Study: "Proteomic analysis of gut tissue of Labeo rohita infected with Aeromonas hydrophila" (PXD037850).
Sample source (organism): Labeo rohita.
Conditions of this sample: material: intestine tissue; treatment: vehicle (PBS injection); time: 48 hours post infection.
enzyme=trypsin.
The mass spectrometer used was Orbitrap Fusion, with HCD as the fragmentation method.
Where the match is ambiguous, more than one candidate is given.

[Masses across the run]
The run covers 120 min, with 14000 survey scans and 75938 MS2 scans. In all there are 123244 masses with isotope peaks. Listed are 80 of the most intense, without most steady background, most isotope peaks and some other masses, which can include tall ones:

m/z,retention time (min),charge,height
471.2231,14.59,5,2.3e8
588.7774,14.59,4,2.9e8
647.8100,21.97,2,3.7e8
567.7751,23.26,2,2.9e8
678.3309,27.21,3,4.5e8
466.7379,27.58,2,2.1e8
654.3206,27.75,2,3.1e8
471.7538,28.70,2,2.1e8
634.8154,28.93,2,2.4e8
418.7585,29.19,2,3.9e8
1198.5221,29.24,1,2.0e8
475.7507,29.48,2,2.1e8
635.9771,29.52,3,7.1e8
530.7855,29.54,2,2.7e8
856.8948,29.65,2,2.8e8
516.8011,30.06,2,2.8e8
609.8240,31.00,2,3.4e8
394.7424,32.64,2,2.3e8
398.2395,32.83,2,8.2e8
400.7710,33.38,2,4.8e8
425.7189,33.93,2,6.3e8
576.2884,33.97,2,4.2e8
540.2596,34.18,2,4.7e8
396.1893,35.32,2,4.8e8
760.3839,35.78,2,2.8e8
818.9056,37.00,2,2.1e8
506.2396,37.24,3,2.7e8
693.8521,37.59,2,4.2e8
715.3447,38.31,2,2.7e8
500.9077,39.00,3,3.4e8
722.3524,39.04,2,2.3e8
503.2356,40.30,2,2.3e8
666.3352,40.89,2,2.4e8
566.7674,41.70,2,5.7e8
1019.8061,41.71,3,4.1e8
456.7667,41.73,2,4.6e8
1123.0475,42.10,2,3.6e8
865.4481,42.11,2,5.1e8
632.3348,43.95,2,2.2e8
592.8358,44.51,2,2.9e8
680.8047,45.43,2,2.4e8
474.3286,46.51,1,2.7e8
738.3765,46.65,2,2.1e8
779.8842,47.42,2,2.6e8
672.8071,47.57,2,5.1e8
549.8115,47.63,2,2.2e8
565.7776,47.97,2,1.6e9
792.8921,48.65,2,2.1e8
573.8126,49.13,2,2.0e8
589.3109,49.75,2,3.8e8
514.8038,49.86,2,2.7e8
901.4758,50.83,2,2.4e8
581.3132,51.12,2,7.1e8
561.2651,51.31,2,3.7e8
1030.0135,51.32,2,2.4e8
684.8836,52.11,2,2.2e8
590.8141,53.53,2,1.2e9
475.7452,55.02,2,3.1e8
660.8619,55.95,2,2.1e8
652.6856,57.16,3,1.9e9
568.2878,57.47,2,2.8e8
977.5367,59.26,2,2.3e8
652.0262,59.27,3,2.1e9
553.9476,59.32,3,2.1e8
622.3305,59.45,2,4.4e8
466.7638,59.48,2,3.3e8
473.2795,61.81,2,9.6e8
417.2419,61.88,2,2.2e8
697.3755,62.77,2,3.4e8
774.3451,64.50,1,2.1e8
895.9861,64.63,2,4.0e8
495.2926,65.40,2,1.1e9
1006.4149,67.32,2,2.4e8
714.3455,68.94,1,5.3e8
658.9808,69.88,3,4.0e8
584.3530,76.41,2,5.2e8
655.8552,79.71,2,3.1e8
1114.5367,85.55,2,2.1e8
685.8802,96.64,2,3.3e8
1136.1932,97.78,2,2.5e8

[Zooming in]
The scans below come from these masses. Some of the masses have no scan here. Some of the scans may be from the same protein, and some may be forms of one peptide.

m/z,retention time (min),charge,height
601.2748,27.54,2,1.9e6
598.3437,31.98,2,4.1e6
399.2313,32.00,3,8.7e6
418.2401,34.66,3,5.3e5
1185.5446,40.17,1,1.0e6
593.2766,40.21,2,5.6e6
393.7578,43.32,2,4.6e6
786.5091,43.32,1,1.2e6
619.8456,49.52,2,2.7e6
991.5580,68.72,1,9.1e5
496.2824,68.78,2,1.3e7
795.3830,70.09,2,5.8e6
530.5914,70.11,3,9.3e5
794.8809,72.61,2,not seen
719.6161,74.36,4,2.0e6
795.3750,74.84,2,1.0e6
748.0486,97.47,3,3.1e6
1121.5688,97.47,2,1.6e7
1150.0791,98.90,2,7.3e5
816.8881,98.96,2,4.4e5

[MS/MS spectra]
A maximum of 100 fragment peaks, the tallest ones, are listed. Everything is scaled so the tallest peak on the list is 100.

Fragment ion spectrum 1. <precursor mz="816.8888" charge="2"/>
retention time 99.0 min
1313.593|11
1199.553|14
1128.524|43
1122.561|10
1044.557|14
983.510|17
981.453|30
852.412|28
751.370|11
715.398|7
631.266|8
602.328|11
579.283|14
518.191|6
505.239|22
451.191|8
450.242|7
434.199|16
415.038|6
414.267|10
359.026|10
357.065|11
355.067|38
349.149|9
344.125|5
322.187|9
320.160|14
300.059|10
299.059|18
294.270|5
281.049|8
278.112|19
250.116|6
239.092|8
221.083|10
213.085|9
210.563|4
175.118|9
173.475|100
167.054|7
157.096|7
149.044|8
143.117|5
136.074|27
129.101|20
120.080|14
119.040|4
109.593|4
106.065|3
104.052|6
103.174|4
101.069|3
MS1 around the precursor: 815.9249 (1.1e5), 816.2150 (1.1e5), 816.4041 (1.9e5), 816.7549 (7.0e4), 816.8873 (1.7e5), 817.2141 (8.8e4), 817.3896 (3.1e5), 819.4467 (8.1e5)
Interpretation: [+43.0058]-IYNAFETTAEQFR
Reliability: strong, 90%
Other candidates: nothing close
Marked peaks:
y1: 175.12
y2: 322.19
y3: 450.24
y4: 579.28
y6: 751.37
y7: 852.41
y8: 981.45
y9: 1128.52
y10: 1199.55
y11: 1313.59
b1: 157.10
b2: 320.16
b3: 434.20
b4: 505.24
a1: 129.10
internal-YN-CO: 250.12
internal-YN: 278.11
internal-YNA: 349.15
Imm-Q: 101.07
Imm-F: 120.08
Imm-Y: 136.07

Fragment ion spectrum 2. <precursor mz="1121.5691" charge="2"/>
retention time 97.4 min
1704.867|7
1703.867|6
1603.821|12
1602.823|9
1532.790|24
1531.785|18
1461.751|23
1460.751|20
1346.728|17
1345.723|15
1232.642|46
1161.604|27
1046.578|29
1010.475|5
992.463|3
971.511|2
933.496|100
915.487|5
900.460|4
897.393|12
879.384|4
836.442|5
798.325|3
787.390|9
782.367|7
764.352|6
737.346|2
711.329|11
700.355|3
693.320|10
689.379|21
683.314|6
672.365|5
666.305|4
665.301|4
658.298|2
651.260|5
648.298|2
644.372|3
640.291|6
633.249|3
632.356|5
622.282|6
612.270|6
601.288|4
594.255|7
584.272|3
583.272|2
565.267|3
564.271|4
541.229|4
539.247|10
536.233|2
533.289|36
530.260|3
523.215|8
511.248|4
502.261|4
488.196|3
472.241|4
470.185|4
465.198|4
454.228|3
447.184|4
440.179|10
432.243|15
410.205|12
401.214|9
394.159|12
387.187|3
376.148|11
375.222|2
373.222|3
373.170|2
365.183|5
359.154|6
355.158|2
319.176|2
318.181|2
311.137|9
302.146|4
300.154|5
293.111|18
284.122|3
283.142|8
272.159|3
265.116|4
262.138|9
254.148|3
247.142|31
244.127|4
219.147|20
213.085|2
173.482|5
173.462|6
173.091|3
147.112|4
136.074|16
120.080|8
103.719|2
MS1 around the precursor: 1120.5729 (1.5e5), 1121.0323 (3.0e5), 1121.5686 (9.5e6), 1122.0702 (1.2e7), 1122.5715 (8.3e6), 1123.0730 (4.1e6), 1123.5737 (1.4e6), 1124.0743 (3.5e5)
Interpretation: VFYETAADIADLPFGVTGLDK
Reliability: very strong, 99%
Other candidates: nothing close
Marked peaks:
y1: 147.11
y2: 262.14
y3: 375.22
y4: 432.24
y5: 533.29
y6: 632.36
y7: 689.38
y8: 836.44
y9: 933.50
y10: 1046.58
y11: 1161.60
y12: 1232.64
y13: 1345.72
y14: 1460.75
y15: 1531.79
y16: 1602.82
y17: 1703.87
b2: 247.14
b3: 410.21
b4: 539.25
b5: 640.29
b6: 711.33
b7: 782.37
b8: 897.39
b9: 1010.48
y2-H2O: 244.13
y9-H2O: 915.49
b5-H2O: 622.28
b6-H2O: 693.32
b7-H2O: 764.35
b8-H2O: 879.38
b9-H2O: 992.46
a2: 219.15
a4: 511.25
internal-TA: 173.09
internal-TGL-H2O: 254.15
internal-YE-CO: 265.12
internal-TGL: 272.16
internal-FY-CO: 283.14
internal-YE: 293.11
internal-ADI: 300.15
internal-PFG: 302.15
internal-FY: 311.14
internal-TAAD: 359.15
internal-ETAA: 373.17
internal-YET-H2O: 376.15
internal-TGLD: 387.19
internal-YET: 394.16
internal-PFGV: 401.21
internal-FYE: 440.18
internal-PFGVT: 502.26
internal-FYET: 541.23
Imm-F: 120.08
Imm-Y: 136.07
y13 iso1: 1346.73
y14 iso1: 1461.75
y15 iso1: 1532.79
y16 iso1: 1603.82
y17 iso1: 1704.87

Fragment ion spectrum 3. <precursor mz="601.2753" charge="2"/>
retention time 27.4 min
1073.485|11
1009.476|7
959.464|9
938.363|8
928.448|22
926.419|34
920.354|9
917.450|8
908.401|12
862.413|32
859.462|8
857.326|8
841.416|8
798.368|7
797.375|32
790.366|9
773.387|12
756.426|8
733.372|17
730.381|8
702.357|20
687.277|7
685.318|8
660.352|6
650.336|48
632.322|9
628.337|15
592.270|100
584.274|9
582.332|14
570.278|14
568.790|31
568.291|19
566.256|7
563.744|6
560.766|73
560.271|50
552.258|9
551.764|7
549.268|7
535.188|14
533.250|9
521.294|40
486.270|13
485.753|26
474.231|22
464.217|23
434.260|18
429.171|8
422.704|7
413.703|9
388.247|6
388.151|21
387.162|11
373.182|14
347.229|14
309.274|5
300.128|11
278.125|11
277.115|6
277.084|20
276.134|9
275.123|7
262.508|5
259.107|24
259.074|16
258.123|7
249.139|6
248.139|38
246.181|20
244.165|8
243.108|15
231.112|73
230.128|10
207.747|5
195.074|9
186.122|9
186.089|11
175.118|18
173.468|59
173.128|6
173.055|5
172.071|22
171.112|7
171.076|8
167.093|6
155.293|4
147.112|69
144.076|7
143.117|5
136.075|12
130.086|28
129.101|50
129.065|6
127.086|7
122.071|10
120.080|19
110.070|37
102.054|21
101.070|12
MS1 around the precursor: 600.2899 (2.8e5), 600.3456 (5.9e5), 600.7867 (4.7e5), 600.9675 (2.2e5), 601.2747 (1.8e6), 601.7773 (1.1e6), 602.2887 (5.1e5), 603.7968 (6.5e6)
Interpretation: QFEM[+15.9949]ESSTVK
Reliability: very strong, 99%
Other candidates: nothing close
Marked peaks:
y1: 147.11
y2: 246.18
y3: 347.23
y4: 434.26
y5: 521.29
y6: 650.34
y7: 797.38
y8: 926.42
y9: 1073.49
b2: 276.13
y1-H2O: 129.10
y1-NH3: 130.09
y6-H2O: 632.32
y7-CH4SO: 733.37
y8-CH4SO: 862.41
y8-H2O: 908.40
b2-H2O: 258.12
b2-NH3: 259.11
b3-H2O: 387.16
b3-NH3: 388.15
b4-NH3: 535.19
b8-H2O: 938.36
a1: 101.07
a2: 248.14
p-H2O++: 592.27
Imm-E: 102.05
Imm-F: 120.08

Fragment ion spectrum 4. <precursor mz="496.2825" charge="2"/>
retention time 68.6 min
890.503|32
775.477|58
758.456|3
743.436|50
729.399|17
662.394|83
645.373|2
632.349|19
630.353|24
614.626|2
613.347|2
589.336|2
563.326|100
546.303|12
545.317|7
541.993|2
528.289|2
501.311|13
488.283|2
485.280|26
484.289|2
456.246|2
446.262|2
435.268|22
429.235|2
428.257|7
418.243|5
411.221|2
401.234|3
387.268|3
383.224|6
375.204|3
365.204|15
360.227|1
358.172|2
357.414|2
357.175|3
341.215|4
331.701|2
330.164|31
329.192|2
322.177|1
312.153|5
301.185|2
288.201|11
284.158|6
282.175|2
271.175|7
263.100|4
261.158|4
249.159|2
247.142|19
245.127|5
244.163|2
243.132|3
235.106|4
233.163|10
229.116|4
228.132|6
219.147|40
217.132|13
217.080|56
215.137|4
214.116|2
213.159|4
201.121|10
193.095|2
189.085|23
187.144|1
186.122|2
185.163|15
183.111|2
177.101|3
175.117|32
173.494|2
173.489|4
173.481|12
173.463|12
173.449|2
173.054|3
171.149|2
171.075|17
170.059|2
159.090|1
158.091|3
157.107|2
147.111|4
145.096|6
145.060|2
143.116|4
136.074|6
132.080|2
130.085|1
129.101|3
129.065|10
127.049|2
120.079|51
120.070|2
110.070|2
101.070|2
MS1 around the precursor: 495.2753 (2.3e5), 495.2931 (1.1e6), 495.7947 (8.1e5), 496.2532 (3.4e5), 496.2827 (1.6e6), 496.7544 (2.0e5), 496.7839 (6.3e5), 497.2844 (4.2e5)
Interpretation: TDLVQFIR
Reliability: very strong, 99%
Other candidates: nothing close
Marked peaks:
y1: 175.12
y2: 288.20
y3: 435.27
y4: 563.33
y5: 662.39
y5++: 331.70
y6: 775.48
y7: 890.50
b2: 217.08
b3: 330.16
b4: 429.24
y1-H2O: 157.11
y1-NH3: 158.09
y2-NH3: 271.18
y3-NH3: 418.24
y4-H2O: 545.32
y4-NH3: 546.30
y5-NH3: 645.37
y6-NH3: 758.46
b3-H2O: 312.15
b4-H2O: 411.22
a2: 189.09
a4: 401.23
internal-LV-CO: 185.16
internal-DL-CO: 201.12
internal-LV: 213.16
internal-VQ: 228.13
internal-DL: 229.12
internal-FI-CO: 233.16
internal-FI: 261.16
internal-LVQ: 341.22
internal-DLVQ: 456.25
internal-LVQF: 488.28
Imm-Q: 101.07
Imm-F: 120.08
Probable co-eluting peptide: VFLENVIR [z=2] - b2 247.14, b3 360.23, y3 387.27, y4 501.31, y5 630.35, y6 743.44

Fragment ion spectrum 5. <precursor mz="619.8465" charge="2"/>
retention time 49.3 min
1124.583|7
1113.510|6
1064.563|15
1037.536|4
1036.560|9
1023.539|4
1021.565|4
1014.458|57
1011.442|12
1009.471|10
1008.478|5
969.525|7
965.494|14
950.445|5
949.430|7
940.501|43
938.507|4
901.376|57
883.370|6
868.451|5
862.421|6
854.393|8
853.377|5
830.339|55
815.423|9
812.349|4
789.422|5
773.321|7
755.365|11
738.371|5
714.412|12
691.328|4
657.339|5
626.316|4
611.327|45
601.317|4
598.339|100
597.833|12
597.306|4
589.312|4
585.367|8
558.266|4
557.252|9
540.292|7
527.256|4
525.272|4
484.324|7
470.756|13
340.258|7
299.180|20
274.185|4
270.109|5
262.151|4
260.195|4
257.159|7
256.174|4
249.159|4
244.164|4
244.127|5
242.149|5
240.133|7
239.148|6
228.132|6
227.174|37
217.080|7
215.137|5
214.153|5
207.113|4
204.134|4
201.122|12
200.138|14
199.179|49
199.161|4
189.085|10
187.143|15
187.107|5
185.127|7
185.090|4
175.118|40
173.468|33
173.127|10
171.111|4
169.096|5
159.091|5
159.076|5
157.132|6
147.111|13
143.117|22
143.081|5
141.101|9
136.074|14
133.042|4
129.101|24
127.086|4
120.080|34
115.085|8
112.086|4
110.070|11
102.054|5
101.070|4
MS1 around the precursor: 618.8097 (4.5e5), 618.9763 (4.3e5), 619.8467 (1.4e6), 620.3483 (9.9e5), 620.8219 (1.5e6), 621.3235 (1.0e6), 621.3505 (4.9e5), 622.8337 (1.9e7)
Interpretation: [+43.0058]-VRPEETPLVR
Reliability: moderate, 75%
Other candidates: nothing close
Marked peaks:
y1: 175.12
y2: 274.19
y4: 484.32
y5: 585.37
y6: 714.41
y8: 940.50
y8++: 470.76
b1: 143.08
b2: 299.18
b4: 525.27
b6: 755.37
b8: 965.49
b9: 1064.56
y2-H2O: 256.17
y2-NH3: 257.16
y9-NH3++: 540.29
a1: 115.09
p-NH3++: 611.33
Imm-E: 102.05
Imm-R-NH3: 112.09

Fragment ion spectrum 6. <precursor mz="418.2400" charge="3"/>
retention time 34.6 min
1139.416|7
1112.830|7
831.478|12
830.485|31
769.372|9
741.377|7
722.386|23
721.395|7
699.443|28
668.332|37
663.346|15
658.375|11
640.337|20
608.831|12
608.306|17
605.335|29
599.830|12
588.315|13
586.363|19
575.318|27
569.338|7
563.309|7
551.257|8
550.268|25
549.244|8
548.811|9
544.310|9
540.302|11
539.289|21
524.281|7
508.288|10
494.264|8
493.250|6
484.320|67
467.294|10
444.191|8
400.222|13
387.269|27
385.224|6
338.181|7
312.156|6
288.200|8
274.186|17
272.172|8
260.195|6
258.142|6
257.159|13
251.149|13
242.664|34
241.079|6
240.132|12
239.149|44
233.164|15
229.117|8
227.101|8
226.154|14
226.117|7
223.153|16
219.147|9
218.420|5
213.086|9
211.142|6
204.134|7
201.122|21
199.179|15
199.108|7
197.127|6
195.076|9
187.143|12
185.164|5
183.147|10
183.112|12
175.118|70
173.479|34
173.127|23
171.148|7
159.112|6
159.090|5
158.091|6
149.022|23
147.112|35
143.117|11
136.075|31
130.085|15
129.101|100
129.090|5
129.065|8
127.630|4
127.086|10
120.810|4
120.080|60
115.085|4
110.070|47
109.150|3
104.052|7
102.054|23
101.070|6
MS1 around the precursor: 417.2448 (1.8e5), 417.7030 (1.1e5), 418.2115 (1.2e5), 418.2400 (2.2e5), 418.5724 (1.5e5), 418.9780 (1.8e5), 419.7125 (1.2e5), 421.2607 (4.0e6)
Interpretation: VRPE[+57.0215]ETPLVR
Reliability: weak, 40%
Other candidates: [+57.0215]-VRPEETPLVR (very weak, 35%)
Same sequence; the site is what is uncertain.
Marked peaks (top candidate):
y1: 175.12
y2: 274.19
y3: 387.27
y4: 484.32
y4++: 242.66
b4: 539.29
b5: 668.33
b6: 769.37
y1-NH3: 158.09
y2-NH3: 257.16
y4-NH3: 467.29
b2-NH3: 239.15
b2-NH3++: 120.08
a5: 640.34
Imm-E: 102.05

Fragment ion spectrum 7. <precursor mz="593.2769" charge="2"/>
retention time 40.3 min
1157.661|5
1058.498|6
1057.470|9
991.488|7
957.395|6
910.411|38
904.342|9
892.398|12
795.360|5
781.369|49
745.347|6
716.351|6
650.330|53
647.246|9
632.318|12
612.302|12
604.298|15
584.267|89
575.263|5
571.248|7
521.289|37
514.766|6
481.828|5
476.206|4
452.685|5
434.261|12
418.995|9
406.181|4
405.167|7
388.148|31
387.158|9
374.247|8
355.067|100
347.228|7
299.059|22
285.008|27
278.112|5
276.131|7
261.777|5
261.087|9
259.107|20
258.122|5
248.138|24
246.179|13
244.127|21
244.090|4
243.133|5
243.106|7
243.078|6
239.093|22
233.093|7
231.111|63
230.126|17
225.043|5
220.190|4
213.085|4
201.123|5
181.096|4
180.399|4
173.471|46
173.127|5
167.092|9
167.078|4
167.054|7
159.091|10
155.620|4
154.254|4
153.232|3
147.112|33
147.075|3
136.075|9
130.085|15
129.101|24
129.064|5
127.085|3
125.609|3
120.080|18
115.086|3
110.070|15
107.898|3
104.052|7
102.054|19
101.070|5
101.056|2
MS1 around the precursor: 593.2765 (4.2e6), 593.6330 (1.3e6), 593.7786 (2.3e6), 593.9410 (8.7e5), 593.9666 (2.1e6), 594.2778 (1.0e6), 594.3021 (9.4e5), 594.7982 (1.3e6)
Against scan 3, this peptide measures about 16.00 Da lighter. The peaks in common include that scan's b2, y1, y2, y3, y4, y5 and y6. Moved by the same mass: that scan's y7 to 781.37, y8 to 910.41, y9 to 1057.47.
Interpretation: QFEMESSTVK
Reliability: very strong, 99%
Other candidates: nothing close
Marked peaks:
y1: 147.11
y2: 246.18
y3: 347.23
y4: 434.26
y5: 521.29
y6: 650.33
y7: 781.37
y8: 910.41
y9: 1057.47
b2: 276.13
y1-H2O: 129.10
y1-NH3: 130.09
y6-H2O: 632.32
y8-H2O: 892.40
b2-H2O: 258.12
b2-NH3: 259.11
b3-H2O: 387.16
b3-NH3: 388.15
b5-H2O: 647.25
a1: 101.07
a2: 248.14
p-H2O++: 584.27
internal-TV-CO: 173.13
internal-TV: 201.12
internal-EM-CO: 233.09
internal-EM-H2O: 243.08
internal-EM: 261.09
Imm-E: 102.05
Imm-M: 104.05
Imm-F: 120.08

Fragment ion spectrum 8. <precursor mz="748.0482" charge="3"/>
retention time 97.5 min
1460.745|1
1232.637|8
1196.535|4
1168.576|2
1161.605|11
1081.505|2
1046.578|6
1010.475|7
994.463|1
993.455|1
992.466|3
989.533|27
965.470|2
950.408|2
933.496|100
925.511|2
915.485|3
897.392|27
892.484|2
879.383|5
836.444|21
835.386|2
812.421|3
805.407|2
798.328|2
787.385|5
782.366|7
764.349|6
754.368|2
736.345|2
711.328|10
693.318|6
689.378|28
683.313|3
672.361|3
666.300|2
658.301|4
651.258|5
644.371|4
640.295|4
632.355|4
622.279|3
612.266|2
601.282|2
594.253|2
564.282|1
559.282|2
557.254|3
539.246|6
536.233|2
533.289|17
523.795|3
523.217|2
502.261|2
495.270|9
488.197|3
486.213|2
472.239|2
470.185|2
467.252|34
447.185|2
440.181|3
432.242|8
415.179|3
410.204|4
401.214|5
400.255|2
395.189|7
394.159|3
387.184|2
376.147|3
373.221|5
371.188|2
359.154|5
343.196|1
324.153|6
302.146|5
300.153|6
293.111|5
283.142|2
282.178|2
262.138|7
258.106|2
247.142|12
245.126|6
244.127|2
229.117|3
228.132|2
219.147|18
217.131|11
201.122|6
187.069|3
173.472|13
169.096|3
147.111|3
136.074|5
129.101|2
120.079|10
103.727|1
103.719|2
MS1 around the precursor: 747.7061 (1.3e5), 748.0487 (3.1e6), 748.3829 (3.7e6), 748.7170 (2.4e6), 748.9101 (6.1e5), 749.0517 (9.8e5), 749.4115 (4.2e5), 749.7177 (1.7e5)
Same neutral mass as scan 2, in a different charge state and at about the same time. Shared peaks include that scan's y6, y7, y8, y9, y10, y11, y12 and y14.
Interpretation: VFYETAADIADLPFGVTGLDK
Reliability: very strong, 99%
Other candidates: nothing close
Marked peaks:
y1: 147.11
y2: 262.14
y4: 432.24
y5: 533.29
y6: 632.36
y7: 689.38
y8: 836.44
y9: 933.50
y9++: 467.25
y10: 1046.58
y10++: 523.80
y11: 1161.61
y12: 1232.64
y14: 1460.75
b2: 247.14
b3: 410.20
b4: 539.25
b5: 640.30
b6: 711.33
b7: 782.37
b8: 897.39
b9: 1010.48
b10: 1081.51
b11: 1196.54
y1-H2O: 129.10
y2-H2O: 244.13
y9-H2O: 915.49
b5-H2O: 622.28
b6-H2O: 693.32
b7-H2O: 764.35
b8-H2O: 879.38
b9-H2O: 992.47
a2: 219.15
a7: 754.37
internal-AD: 187.07
internal-VT: 201.12
internal-PF-CO: 217.13
internal-DI: 229.12
internal-PF: 245.13
internal-AAD: 258.11
internal-YE: 293.11
internal-ADI: 300.15
internal-PFG: 302.15
internal-TAAD: 359.15
internal-AADI: 371.19
internal-YET-H2O: 376.15
internal-TGLD: 387.18
internal-YET: 394.16
internal-PFGV: 401.21
internal-DIAD: 415.18
internal-FYE: 440.18
internal-PFGVT: 502.26
internal-PFGVTG: 559.28
Imm-F: 120.08
Imm-Y: 136.07

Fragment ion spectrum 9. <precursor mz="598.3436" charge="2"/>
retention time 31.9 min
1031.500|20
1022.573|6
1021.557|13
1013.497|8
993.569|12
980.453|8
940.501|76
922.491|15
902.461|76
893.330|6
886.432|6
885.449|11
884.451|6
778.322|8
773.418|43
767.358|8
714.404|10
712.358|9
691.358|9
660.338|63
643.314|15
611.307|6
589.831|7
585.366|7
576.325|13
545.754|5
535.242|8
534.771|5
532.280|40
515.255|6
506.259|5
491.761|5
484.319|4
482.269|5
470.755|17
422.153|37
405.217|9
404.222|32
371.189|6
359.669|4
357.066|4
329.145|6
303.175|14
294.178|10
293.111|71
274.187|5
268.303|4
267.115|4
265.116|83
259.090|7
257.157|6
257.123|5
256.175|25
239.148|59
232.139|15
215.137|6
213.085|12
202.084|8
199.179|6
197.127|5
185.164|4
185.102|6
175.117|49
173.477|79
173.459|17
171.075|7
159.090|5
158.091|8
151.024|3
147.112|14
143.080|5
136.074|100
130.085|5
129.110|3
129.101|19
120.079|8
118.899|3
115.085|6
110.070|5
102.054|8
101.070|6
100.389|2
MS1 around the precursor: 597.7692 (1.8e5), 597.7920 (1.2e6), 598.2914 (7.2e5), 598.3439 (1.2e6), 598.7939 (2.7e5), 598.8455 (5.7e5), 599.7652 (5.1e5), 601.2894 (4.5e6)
Interpretation: VRPEETPLVR
Reliability: very strong, 99%
Other candidates: nothing close
Marked peaks:
y1: 175.12
y2: 274.19
y4: 484.32
y5: 585.37
y6: 714.40
y8: 940.50
y8++: 470.76
b2: 256.18
b4: 482.27
b5: 611.31
b6: 712.36
b8: 922.49
b9: 1021.56
y1-NH3: 158.09
y2-NH3: 257.16
b2-NH3: 239.15
a9: 993.57
p-NH3++: 589.83
Imm-E: 102.05
Probable co-eluting peptide: YEELQQTAGR [z=2] - y2 232.14, b2 293.11, y3 303.18, y4 404.22, b3 422.15, y5 532.28, y6 660.34, y7 773.42, y8 902.46, y9 1031.50

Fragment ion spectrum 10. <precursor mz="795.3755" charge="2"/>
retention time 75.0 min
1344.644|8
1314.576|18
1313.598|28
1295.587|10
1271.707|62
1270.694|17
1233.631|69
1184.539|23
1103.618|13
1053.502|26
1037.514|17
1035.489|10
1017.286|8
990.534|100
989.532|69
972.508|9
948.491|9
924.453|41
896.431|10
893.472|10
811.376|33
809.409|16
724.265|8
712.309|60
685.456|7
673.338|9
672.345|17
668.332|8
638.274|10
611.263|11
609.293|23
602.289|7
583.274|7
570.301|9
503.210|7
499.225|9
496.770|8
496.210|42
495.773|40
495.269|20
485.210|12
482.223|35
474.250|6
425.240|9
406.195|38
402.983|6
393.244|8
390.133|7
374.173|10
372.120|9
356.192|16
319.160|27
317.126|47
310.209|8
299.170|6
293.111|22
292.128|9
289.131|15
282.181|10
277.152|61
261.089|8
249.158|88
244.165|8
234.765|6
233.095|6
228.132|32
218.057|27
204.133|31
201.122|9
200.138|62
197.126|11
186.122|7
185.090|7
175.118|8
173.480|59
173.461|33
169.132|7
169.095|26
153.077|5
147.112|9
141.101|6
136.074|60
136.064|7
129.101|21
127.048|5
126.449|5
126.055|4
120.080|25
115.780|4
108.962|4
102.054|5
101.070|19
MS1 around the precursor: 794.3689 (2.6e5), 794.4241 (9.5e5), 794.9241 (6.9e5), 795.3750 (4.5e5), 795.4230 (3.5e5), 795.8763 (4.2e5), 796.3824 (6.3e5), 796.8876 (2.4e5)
Interpretation: LYEMELVTEYN[+0.9840]GK
Reliability: very strong, 99%
Other candidates: nothing close
Marked peaks:
y1: 147.11
y2: 204.13
y3: 319.16
y4: 482.22
y5: 611.26
y6: 712.31
y7: 811.38
y8: 924.45
y9: 1053.50
y10: 1184.54
b2: 277.15
b3: 406.20
y1-H2O: 129.10
y2-H2O: 186.12
y9-H2O: 1035.49
a2: 249.16
internal-EME-H2O: 372.12
internal-MEL: 374.17
internal-EME: 390.13
internal-EMEL: 503.21
Imm-E: 102.05
Imm-Y: 136.07

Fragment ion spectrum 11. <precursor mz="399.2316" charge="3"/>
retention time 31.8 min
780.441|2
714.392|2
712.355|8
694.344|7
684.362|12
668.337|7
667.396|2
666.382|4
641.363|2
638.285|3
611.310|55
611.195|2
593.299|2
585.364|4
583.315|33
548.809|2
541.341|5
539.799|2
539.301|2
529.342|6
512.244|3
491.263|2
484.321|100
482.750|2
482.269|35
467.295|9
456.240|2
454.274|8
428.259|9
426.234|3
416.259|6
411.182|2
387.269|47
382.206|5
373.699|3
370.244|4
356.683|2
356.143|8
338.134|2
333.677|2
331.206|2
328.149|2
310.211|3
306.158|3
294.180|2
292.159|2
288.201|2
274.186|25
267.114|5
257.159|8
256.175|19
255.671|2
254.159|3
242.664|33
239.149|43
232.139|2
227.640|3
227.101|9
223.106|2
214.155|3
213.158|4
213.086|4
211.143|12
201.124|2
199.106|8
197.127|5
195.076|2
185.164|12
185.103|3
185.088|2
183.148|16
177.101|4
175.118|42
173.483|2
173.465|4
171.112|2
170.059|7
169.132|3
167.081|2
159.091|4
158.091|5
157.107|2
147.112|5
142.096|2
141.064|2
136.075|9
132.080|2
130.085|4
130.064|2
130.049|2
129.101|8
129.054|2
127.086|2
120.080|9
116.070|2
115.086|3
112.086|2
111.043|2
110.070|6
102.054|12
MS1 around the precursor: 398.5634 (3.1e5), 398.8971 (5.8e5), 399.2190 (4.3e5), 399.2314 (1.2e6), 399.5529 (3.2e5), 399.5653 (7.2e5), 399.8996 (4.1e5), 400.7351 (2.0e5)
Same neutral mass as scan 9, at another charge and at about the same time. The peaks in common include that scan's b2, b4, b5, b6, y1, y2, y4 and y5.
Interpretation: VRPEETPLVR
Reliability: very strong, 99%
Other candidates: nothing close
Marked peaks:
y1: 175.12
y2: 274.19
y3: 387.27
y4: 484.32
y4++: 242.66
y5: 585.36
y9++: 548.81
b2: 256.18
b4: 482.27
b5: 611.31
b5++: 306.16
b6: 712.36
b6++: 356.68
y1-H2O: 157.11
y1-NH3: 158.09
y2-NH3: 257.16
y3-NH3: 370.24
y4-NH3: 467.30
y9-H2O++: 539.80
b2-NH3: 239.15
b2-NH3++: 120.08
b5-H2O: 593.30
b6-H2O: 694.34
a4: 454.27
a5: 583.32
a6: 684.36
internal-TP-CO: 171.11
internal-PL-CO: 183.15
internal-LV-CO: 185.16
internal-TP: 199.11
internal-PL: 211.14
internal-LV: 213.16
internal-PE: 227.10
internal-RP: 254.16
internal-PLV: 310.21
internal-ETP: 328.15
internal-PEE-H2O: 338.13
internal-PEE: 356.14
internal-RPEE: 512.24
Imm-E: 102.05
Imm-R-NH3: 112.09

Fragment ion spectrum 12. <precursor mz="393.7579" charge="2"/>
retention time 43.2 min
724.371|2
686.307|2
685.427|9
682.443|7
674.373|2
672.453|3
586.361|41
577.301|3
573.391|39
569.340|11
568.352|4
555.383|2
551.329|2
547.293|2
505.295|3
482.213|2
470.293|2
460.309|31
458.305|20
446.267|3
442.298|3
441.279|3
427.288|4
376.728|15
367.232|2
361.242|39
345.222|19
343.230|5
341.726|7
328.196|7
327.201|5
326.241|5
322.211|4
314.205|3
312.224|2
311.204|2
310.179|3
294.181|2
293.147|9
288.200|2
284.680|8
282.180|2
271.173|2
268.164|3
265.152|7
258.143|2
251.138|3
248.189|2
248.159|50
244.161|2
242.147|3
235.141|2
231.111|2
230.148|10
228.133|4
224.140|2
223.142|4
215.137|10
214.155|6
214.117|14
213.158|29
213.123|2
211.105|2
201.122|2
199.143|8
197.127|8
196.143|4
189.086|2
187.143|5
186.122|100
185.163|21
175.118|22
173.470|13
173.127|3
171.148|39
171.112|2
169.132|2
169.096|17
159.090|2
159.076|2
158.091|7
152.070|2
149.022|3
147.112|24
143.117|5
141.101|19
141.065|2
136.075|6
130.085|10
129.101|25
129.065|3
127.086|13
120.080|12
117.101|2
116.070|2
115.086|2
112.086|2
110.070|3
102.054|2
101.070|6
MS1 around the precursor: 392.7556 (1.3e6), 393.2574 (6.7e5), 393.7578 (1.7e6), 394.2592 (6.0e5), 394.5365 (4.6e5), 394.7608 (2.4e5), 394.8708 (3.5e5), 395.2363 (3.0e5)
Interpretation: NVLVLTK
Reliability: very strong, 99%
Other candidates: nothing close
Marked peaks:
y1: 147.11
y2: 248.16
y3: 361.24
y4: 460.31
y5: 573.39
b2: 214.12
b3: 327.20
y1-H2O: 129.10
y1-NH3: 130.09
y2-H2O: 230.15
y3-H2O: 343.23
y4-H2O: 442.30
y5-H2O: 555.38
a2: 186.12
internal-VLV: 312.22
internal-VLT: 314.21
internal-LVL: 326.24
internal-LVLT: 427.29
Probable co-eluting peptide: VVQIGLR [z=2] - y1 175.12, b2 199.14, y2 288.20, y3 345.22, y4 458.31, y5 586.36, y6 685.43

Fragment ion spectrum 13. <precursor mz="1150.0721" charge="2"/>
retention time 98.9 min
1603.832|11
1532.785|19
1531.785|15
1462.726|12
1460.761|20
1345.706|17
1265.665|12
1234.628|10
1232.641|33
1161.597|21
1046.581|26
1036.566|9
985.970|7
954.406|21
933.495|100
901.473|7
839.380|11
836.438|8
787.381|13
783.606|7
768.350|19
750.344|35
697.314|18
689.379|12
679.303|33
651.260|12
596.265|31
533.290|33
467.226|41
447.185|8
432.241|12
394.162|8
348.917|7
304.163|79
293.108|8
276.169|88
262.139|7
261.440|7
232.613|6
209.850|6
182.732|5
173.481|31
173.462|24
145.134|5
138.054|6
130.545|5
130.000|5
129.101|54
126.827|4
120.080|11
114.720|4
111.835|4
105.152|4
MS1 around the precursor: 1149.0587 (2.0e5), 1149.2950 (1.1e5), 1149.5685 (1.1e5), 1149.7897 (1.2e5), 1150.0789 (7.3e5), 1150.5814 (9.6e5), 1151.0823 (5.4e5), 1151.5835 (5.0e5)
Interpretation: [+57.0215]-VFYETAADIADLPFGVTGLDK
Reliability: weak, 40%
Other candidates: nothing close
Marked peaks:
y2: 262.14
y4: 432.24
y5: 533.29
y7: 689.38
y8: 836.44
y9: 933.50
y10: 1046.58
y11: 1161.60
y12: 1232.64
y13: 1345.71
y14: 1460.76
y15: 1531.79
b2: 304.16
b3: 467.23
b4: 596.27
b5: 697.31
b6: 768.35
b7: 839.38
b8: 954.41
b5-H2O: 679.30
b6-H2O: 750.34
a1: 129.10
a2: 276.17
Imm-F: 120.08
y15 iso1: 1532.79

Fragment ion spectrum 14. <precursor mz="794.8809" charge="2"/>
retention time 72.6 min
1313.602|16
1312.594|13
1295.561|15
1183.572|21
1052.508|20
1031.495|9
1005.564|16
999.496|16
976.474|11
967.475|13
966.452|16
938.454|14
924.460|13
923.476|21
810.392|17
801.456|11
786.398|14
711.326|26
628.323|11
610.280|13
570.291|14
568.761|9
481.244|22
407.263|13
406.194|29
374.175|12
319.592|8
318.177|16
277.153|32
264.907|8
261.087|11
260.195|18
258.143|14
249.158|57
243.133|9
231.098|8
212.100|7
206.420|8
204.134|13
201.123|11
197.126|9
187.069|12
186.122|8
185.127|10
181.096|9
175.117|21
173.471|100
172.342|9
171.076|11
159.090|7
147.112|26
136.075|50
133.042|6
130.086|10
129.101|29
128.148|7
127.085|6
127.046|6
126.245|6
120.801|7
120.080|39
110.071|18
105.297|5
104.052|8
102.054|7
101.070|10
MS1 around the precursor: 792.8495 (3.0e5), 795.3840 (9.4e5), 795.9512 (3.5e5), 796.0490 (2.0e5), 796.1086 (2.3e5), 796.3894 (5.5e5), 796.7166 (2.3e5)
Against scan 10, the neutral mass is about 0.99 Da lighter. Shared peaks include that scan's b2, b3, y1 and y2. Moved by the same mass: scan 10's y3 to 318.18, y4 to 481.24, y5 to 610.28, y6 to 711.33, y7 to 810.39.
Interpretation: LYEMELVTEYNGK
Reliability: very strong, 99%
Other candidates: nothing close
Marked peaks:
y1: 147.11
y2: 204.13
y3: 318.18
y4: 481.24
y5: 610.28
y6: 711.33
y7: 810.39
y8: 923.48
y9: 1052.51
y10: 1183.57
y11: 1312.59
b2: 277.15
b3: 406.19
y1-H2O: 129.10
y1-NH3: 130.09
y2-H2O: 186.12
y11-NH3: 1295.56
a2: 249.16
internal-MEL: 374.18
Imm-E: 102.05
Imm-M: 104.05
Imm-Y: 136.08
y11 iso1: 1313.60

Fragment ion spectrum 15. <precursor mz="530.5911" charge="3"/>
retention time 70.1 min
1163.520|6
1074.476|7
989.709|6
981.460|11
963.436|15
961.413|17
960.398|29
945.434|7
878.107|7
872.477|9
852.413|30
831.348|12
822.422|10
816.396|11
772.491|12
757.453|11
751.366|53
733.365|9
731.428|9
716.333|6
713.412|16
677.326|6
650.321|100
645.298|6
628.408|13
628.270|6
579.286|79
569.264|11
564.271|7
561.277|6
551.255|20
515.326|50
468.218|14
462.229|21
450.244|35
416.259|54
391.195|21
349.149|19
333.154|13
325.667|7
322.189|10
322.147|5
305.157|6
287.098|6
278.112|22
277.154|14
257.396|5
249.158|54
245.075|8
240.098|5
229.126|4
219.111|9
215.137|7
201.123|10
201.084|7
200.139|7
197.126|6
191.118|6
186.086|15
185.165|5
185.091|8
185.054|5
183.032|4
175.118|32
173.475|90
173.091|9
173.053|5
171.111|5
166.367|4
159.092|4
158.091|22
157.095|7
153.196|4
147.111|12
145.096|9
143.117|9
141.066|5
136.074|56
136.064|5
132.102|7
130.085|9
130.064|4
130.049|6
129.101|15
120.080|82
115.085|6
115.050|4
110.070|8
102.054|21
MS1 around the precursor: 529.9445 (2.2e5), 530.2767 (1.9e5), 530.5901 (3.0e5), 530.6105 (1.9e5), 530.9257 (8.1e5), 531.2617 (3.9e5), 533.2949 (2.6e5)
Relative to scan 1, the neutral mass is about 43.01 Da lighter. Recurring here: scan 1's y1, y2, y3, y4, y6, y7 and y8. Moved by the same mass: that scan's b2 to 277.15, b3 to 391.20, b4 to 462.23.
Interpretation: IYNAFETTAEQFR
Reliability: very strong, 99%
Other candidates: nothing close
Marked peaks:
y1: 175.12
y2: 322.19
y3: 450.24
y4: 579.29
y5: 650.32
y5++: 325.67
y6: 751.37
y7: 852.41
y8: 981.46
b2: 277.15
b3: 391.20
b4: 462.23
y1-NH3: 158.09
y2-NH3: 305.16
y4-H2O: 561.28
y6-H2O: 733.37
y8-H2O: 963.44
a2: 249.16
internal-TA-CO: 145.10
internal-TA: 173.09
internal-NA: 186.09
internal-AF-CO: 191.12
internal-AE: 201.08
internal-AF: 219.11
internal-YN: 278.11
internal-NAF: 333.15
internal-YNA: 349.15
Imm-E: 102.05
Imm-F: 120.08
Imm-Y: 136.07
Probable co-eluting peptide: HSGSVTFDEIVGIAR [z=3] - y4 416.26, b5 468.22, y5 515.33, b6 569.26, y6 628.41, b7 716.33, y7 757.45, y8 872.48, b9 960.40

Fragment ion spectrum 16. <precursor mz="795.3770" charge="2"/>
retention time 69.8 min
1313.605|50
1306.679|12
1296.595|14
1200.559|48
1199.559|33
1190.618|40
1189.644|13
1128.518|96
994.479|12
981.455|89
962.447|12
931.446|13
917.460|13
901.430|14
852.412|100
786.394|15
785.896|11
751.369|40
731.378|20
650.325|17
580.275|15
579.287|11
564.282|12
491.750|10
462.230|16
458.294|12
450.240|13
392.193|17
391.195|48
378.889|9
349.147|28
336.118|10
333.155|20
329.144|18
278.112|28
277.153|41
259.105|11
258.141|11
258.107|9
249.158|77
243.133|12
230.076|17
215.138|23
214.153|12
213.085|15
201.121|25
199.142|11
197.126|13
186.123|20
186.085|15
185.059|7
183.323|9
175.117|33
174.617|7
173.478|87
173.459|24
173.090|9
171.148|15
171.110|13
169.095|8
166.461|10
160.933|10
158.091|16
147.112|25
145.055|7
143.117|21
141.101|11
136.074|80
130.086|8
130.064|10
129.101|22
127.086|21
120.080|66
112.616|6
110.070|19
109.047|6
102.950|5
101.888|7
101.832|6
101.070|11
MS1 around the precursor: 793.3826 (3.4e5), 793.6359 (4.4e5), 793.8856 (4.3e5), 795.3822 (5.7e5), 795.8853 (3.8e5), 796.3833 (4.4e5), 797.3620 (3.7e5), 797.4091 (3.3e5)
The same neutral mass as scan 15, at another charge and at about the same time. Recurring here: that scan's b4, y1, y3, y4, y5, y6, y7 and y8.
Interpretation: IYNAFETTAEQFR
Reliability: strong, 90%
Other candidates: nothing close
Marked peaks:
y1: 175.12
y3: 450.24
y4: 579.29
y5: 650.33
y6: 751.37
y7: 852.41
y8: 981.46
y9: 1128.52
y10: 1199.56
y11: 1313.61
b2: 277.15
b3: 391.20
b4: 462.23
y1-NH3: 158.09
y11-NH3: 1296.60
a2: 249.16
internal-TA: 173.09
internal-NA: 186.09
internal-EQ: 258.11
internal-YN: 278.11
internal-AEQ: 329.14
internal-NAF: 333.16
internal-YNA: 349.15
Imm-Q: 101.07
Imm-F: 120.08
Imm-Y: 136.07
y10 iso1: 1200.56

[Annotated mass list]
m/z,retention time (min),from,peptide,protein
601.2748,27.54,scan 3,QFEM[+15.9949]ESSTVK,Ubinuclein-2 (A0ABQ8N2N6)
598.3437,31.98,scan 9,VRPEETPLVR,Ubinuclein-2 (A0ABQ8N2N6)
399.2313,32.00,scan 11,VRPEETPLVR,Ubinuclein-2 (A0ABQ8N2N6)
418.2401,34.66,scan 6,VRPE[+57.0215]ETPLVR (only a guess),"Ubinuclein-2 (A0ABQ8N2N6), if the peptide is right"
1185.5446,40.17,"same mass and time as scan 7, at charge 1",QFEMESSTVK,Ubinuclein-2 (A0ABQ8N2N6)
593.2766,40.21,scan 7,QFEMESSTVK,Ubinuclein-2 (A0ABQ8N2N6)
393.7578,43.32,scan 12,NVLVLTK,Ubinuclein-2 (A0ABQ8N2N6)
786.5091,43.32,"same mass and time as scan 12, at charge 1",NVLVLTK,Ubinuclein-2 (A0ABQ8N2N6)
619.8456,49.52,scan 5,[+43.0058]-VRPEETPLVR (uncertain),"Ubinuclein-2 (A0ABQ8N2N6), if the peptide is right"
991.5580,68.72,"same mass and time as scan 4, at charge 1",TDLVQFIR,Ubinuclein-2 (A0ABQ8N2N6)
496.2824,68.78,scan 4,TDLVQFIR,Ubinuclein-2 (A0ABQ8N2N6)
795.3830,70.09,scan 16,IYNAFETTAEQFR,Ubinuclein-2 (A0ABQ8N2N6)
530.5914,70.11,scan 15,IYNAFETTAEQFR,Ubinuclein-2 (A0ABQ8N2N6)
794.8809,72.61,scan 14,LYEMELVTEYNGK,Ubinuclein-2 (A0ABQ8N2N6)
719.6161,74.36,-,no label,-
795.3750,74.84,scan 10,LYEMELVTEYN[+0.9840]GK,Ubinuclein-2 (A0ABQ8N2N6)
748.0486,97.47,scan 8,VFYETAADIADLPFGVTGLDK,Ubinuclein-2 (A0ABQ8N2N6)
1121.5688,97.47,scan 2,VFYETAADIADLPFGVTGLDK,Ubinuclein-2 (A0ABQ8N2N6)
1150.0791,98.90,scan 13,[+57.0215]-VFYETAADIADLPFGVTGLDK (only a guess),"Ubinuclein-2 (A0ABQ8N2N6), if the peptide is right"
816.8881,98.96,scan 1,[+43.0058]-IYNAFETTAEQFR,Ubinuclein-2 (A0ABQ8N2N6)

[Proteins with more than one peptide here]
- Scans 1, 2, 3, 4, 7, 8, 9, 10, 11, 12, 14, 15 and 16: 7 peptides of Ubinuclein-2 (H4Q32_005544, A0ABQ8N2N6). These scans cover residues 814-820, 874-894, 917-947, 975-987 and 1011-1020 of its 1206 residues. Scans 5, 6 and 13 may belong here too.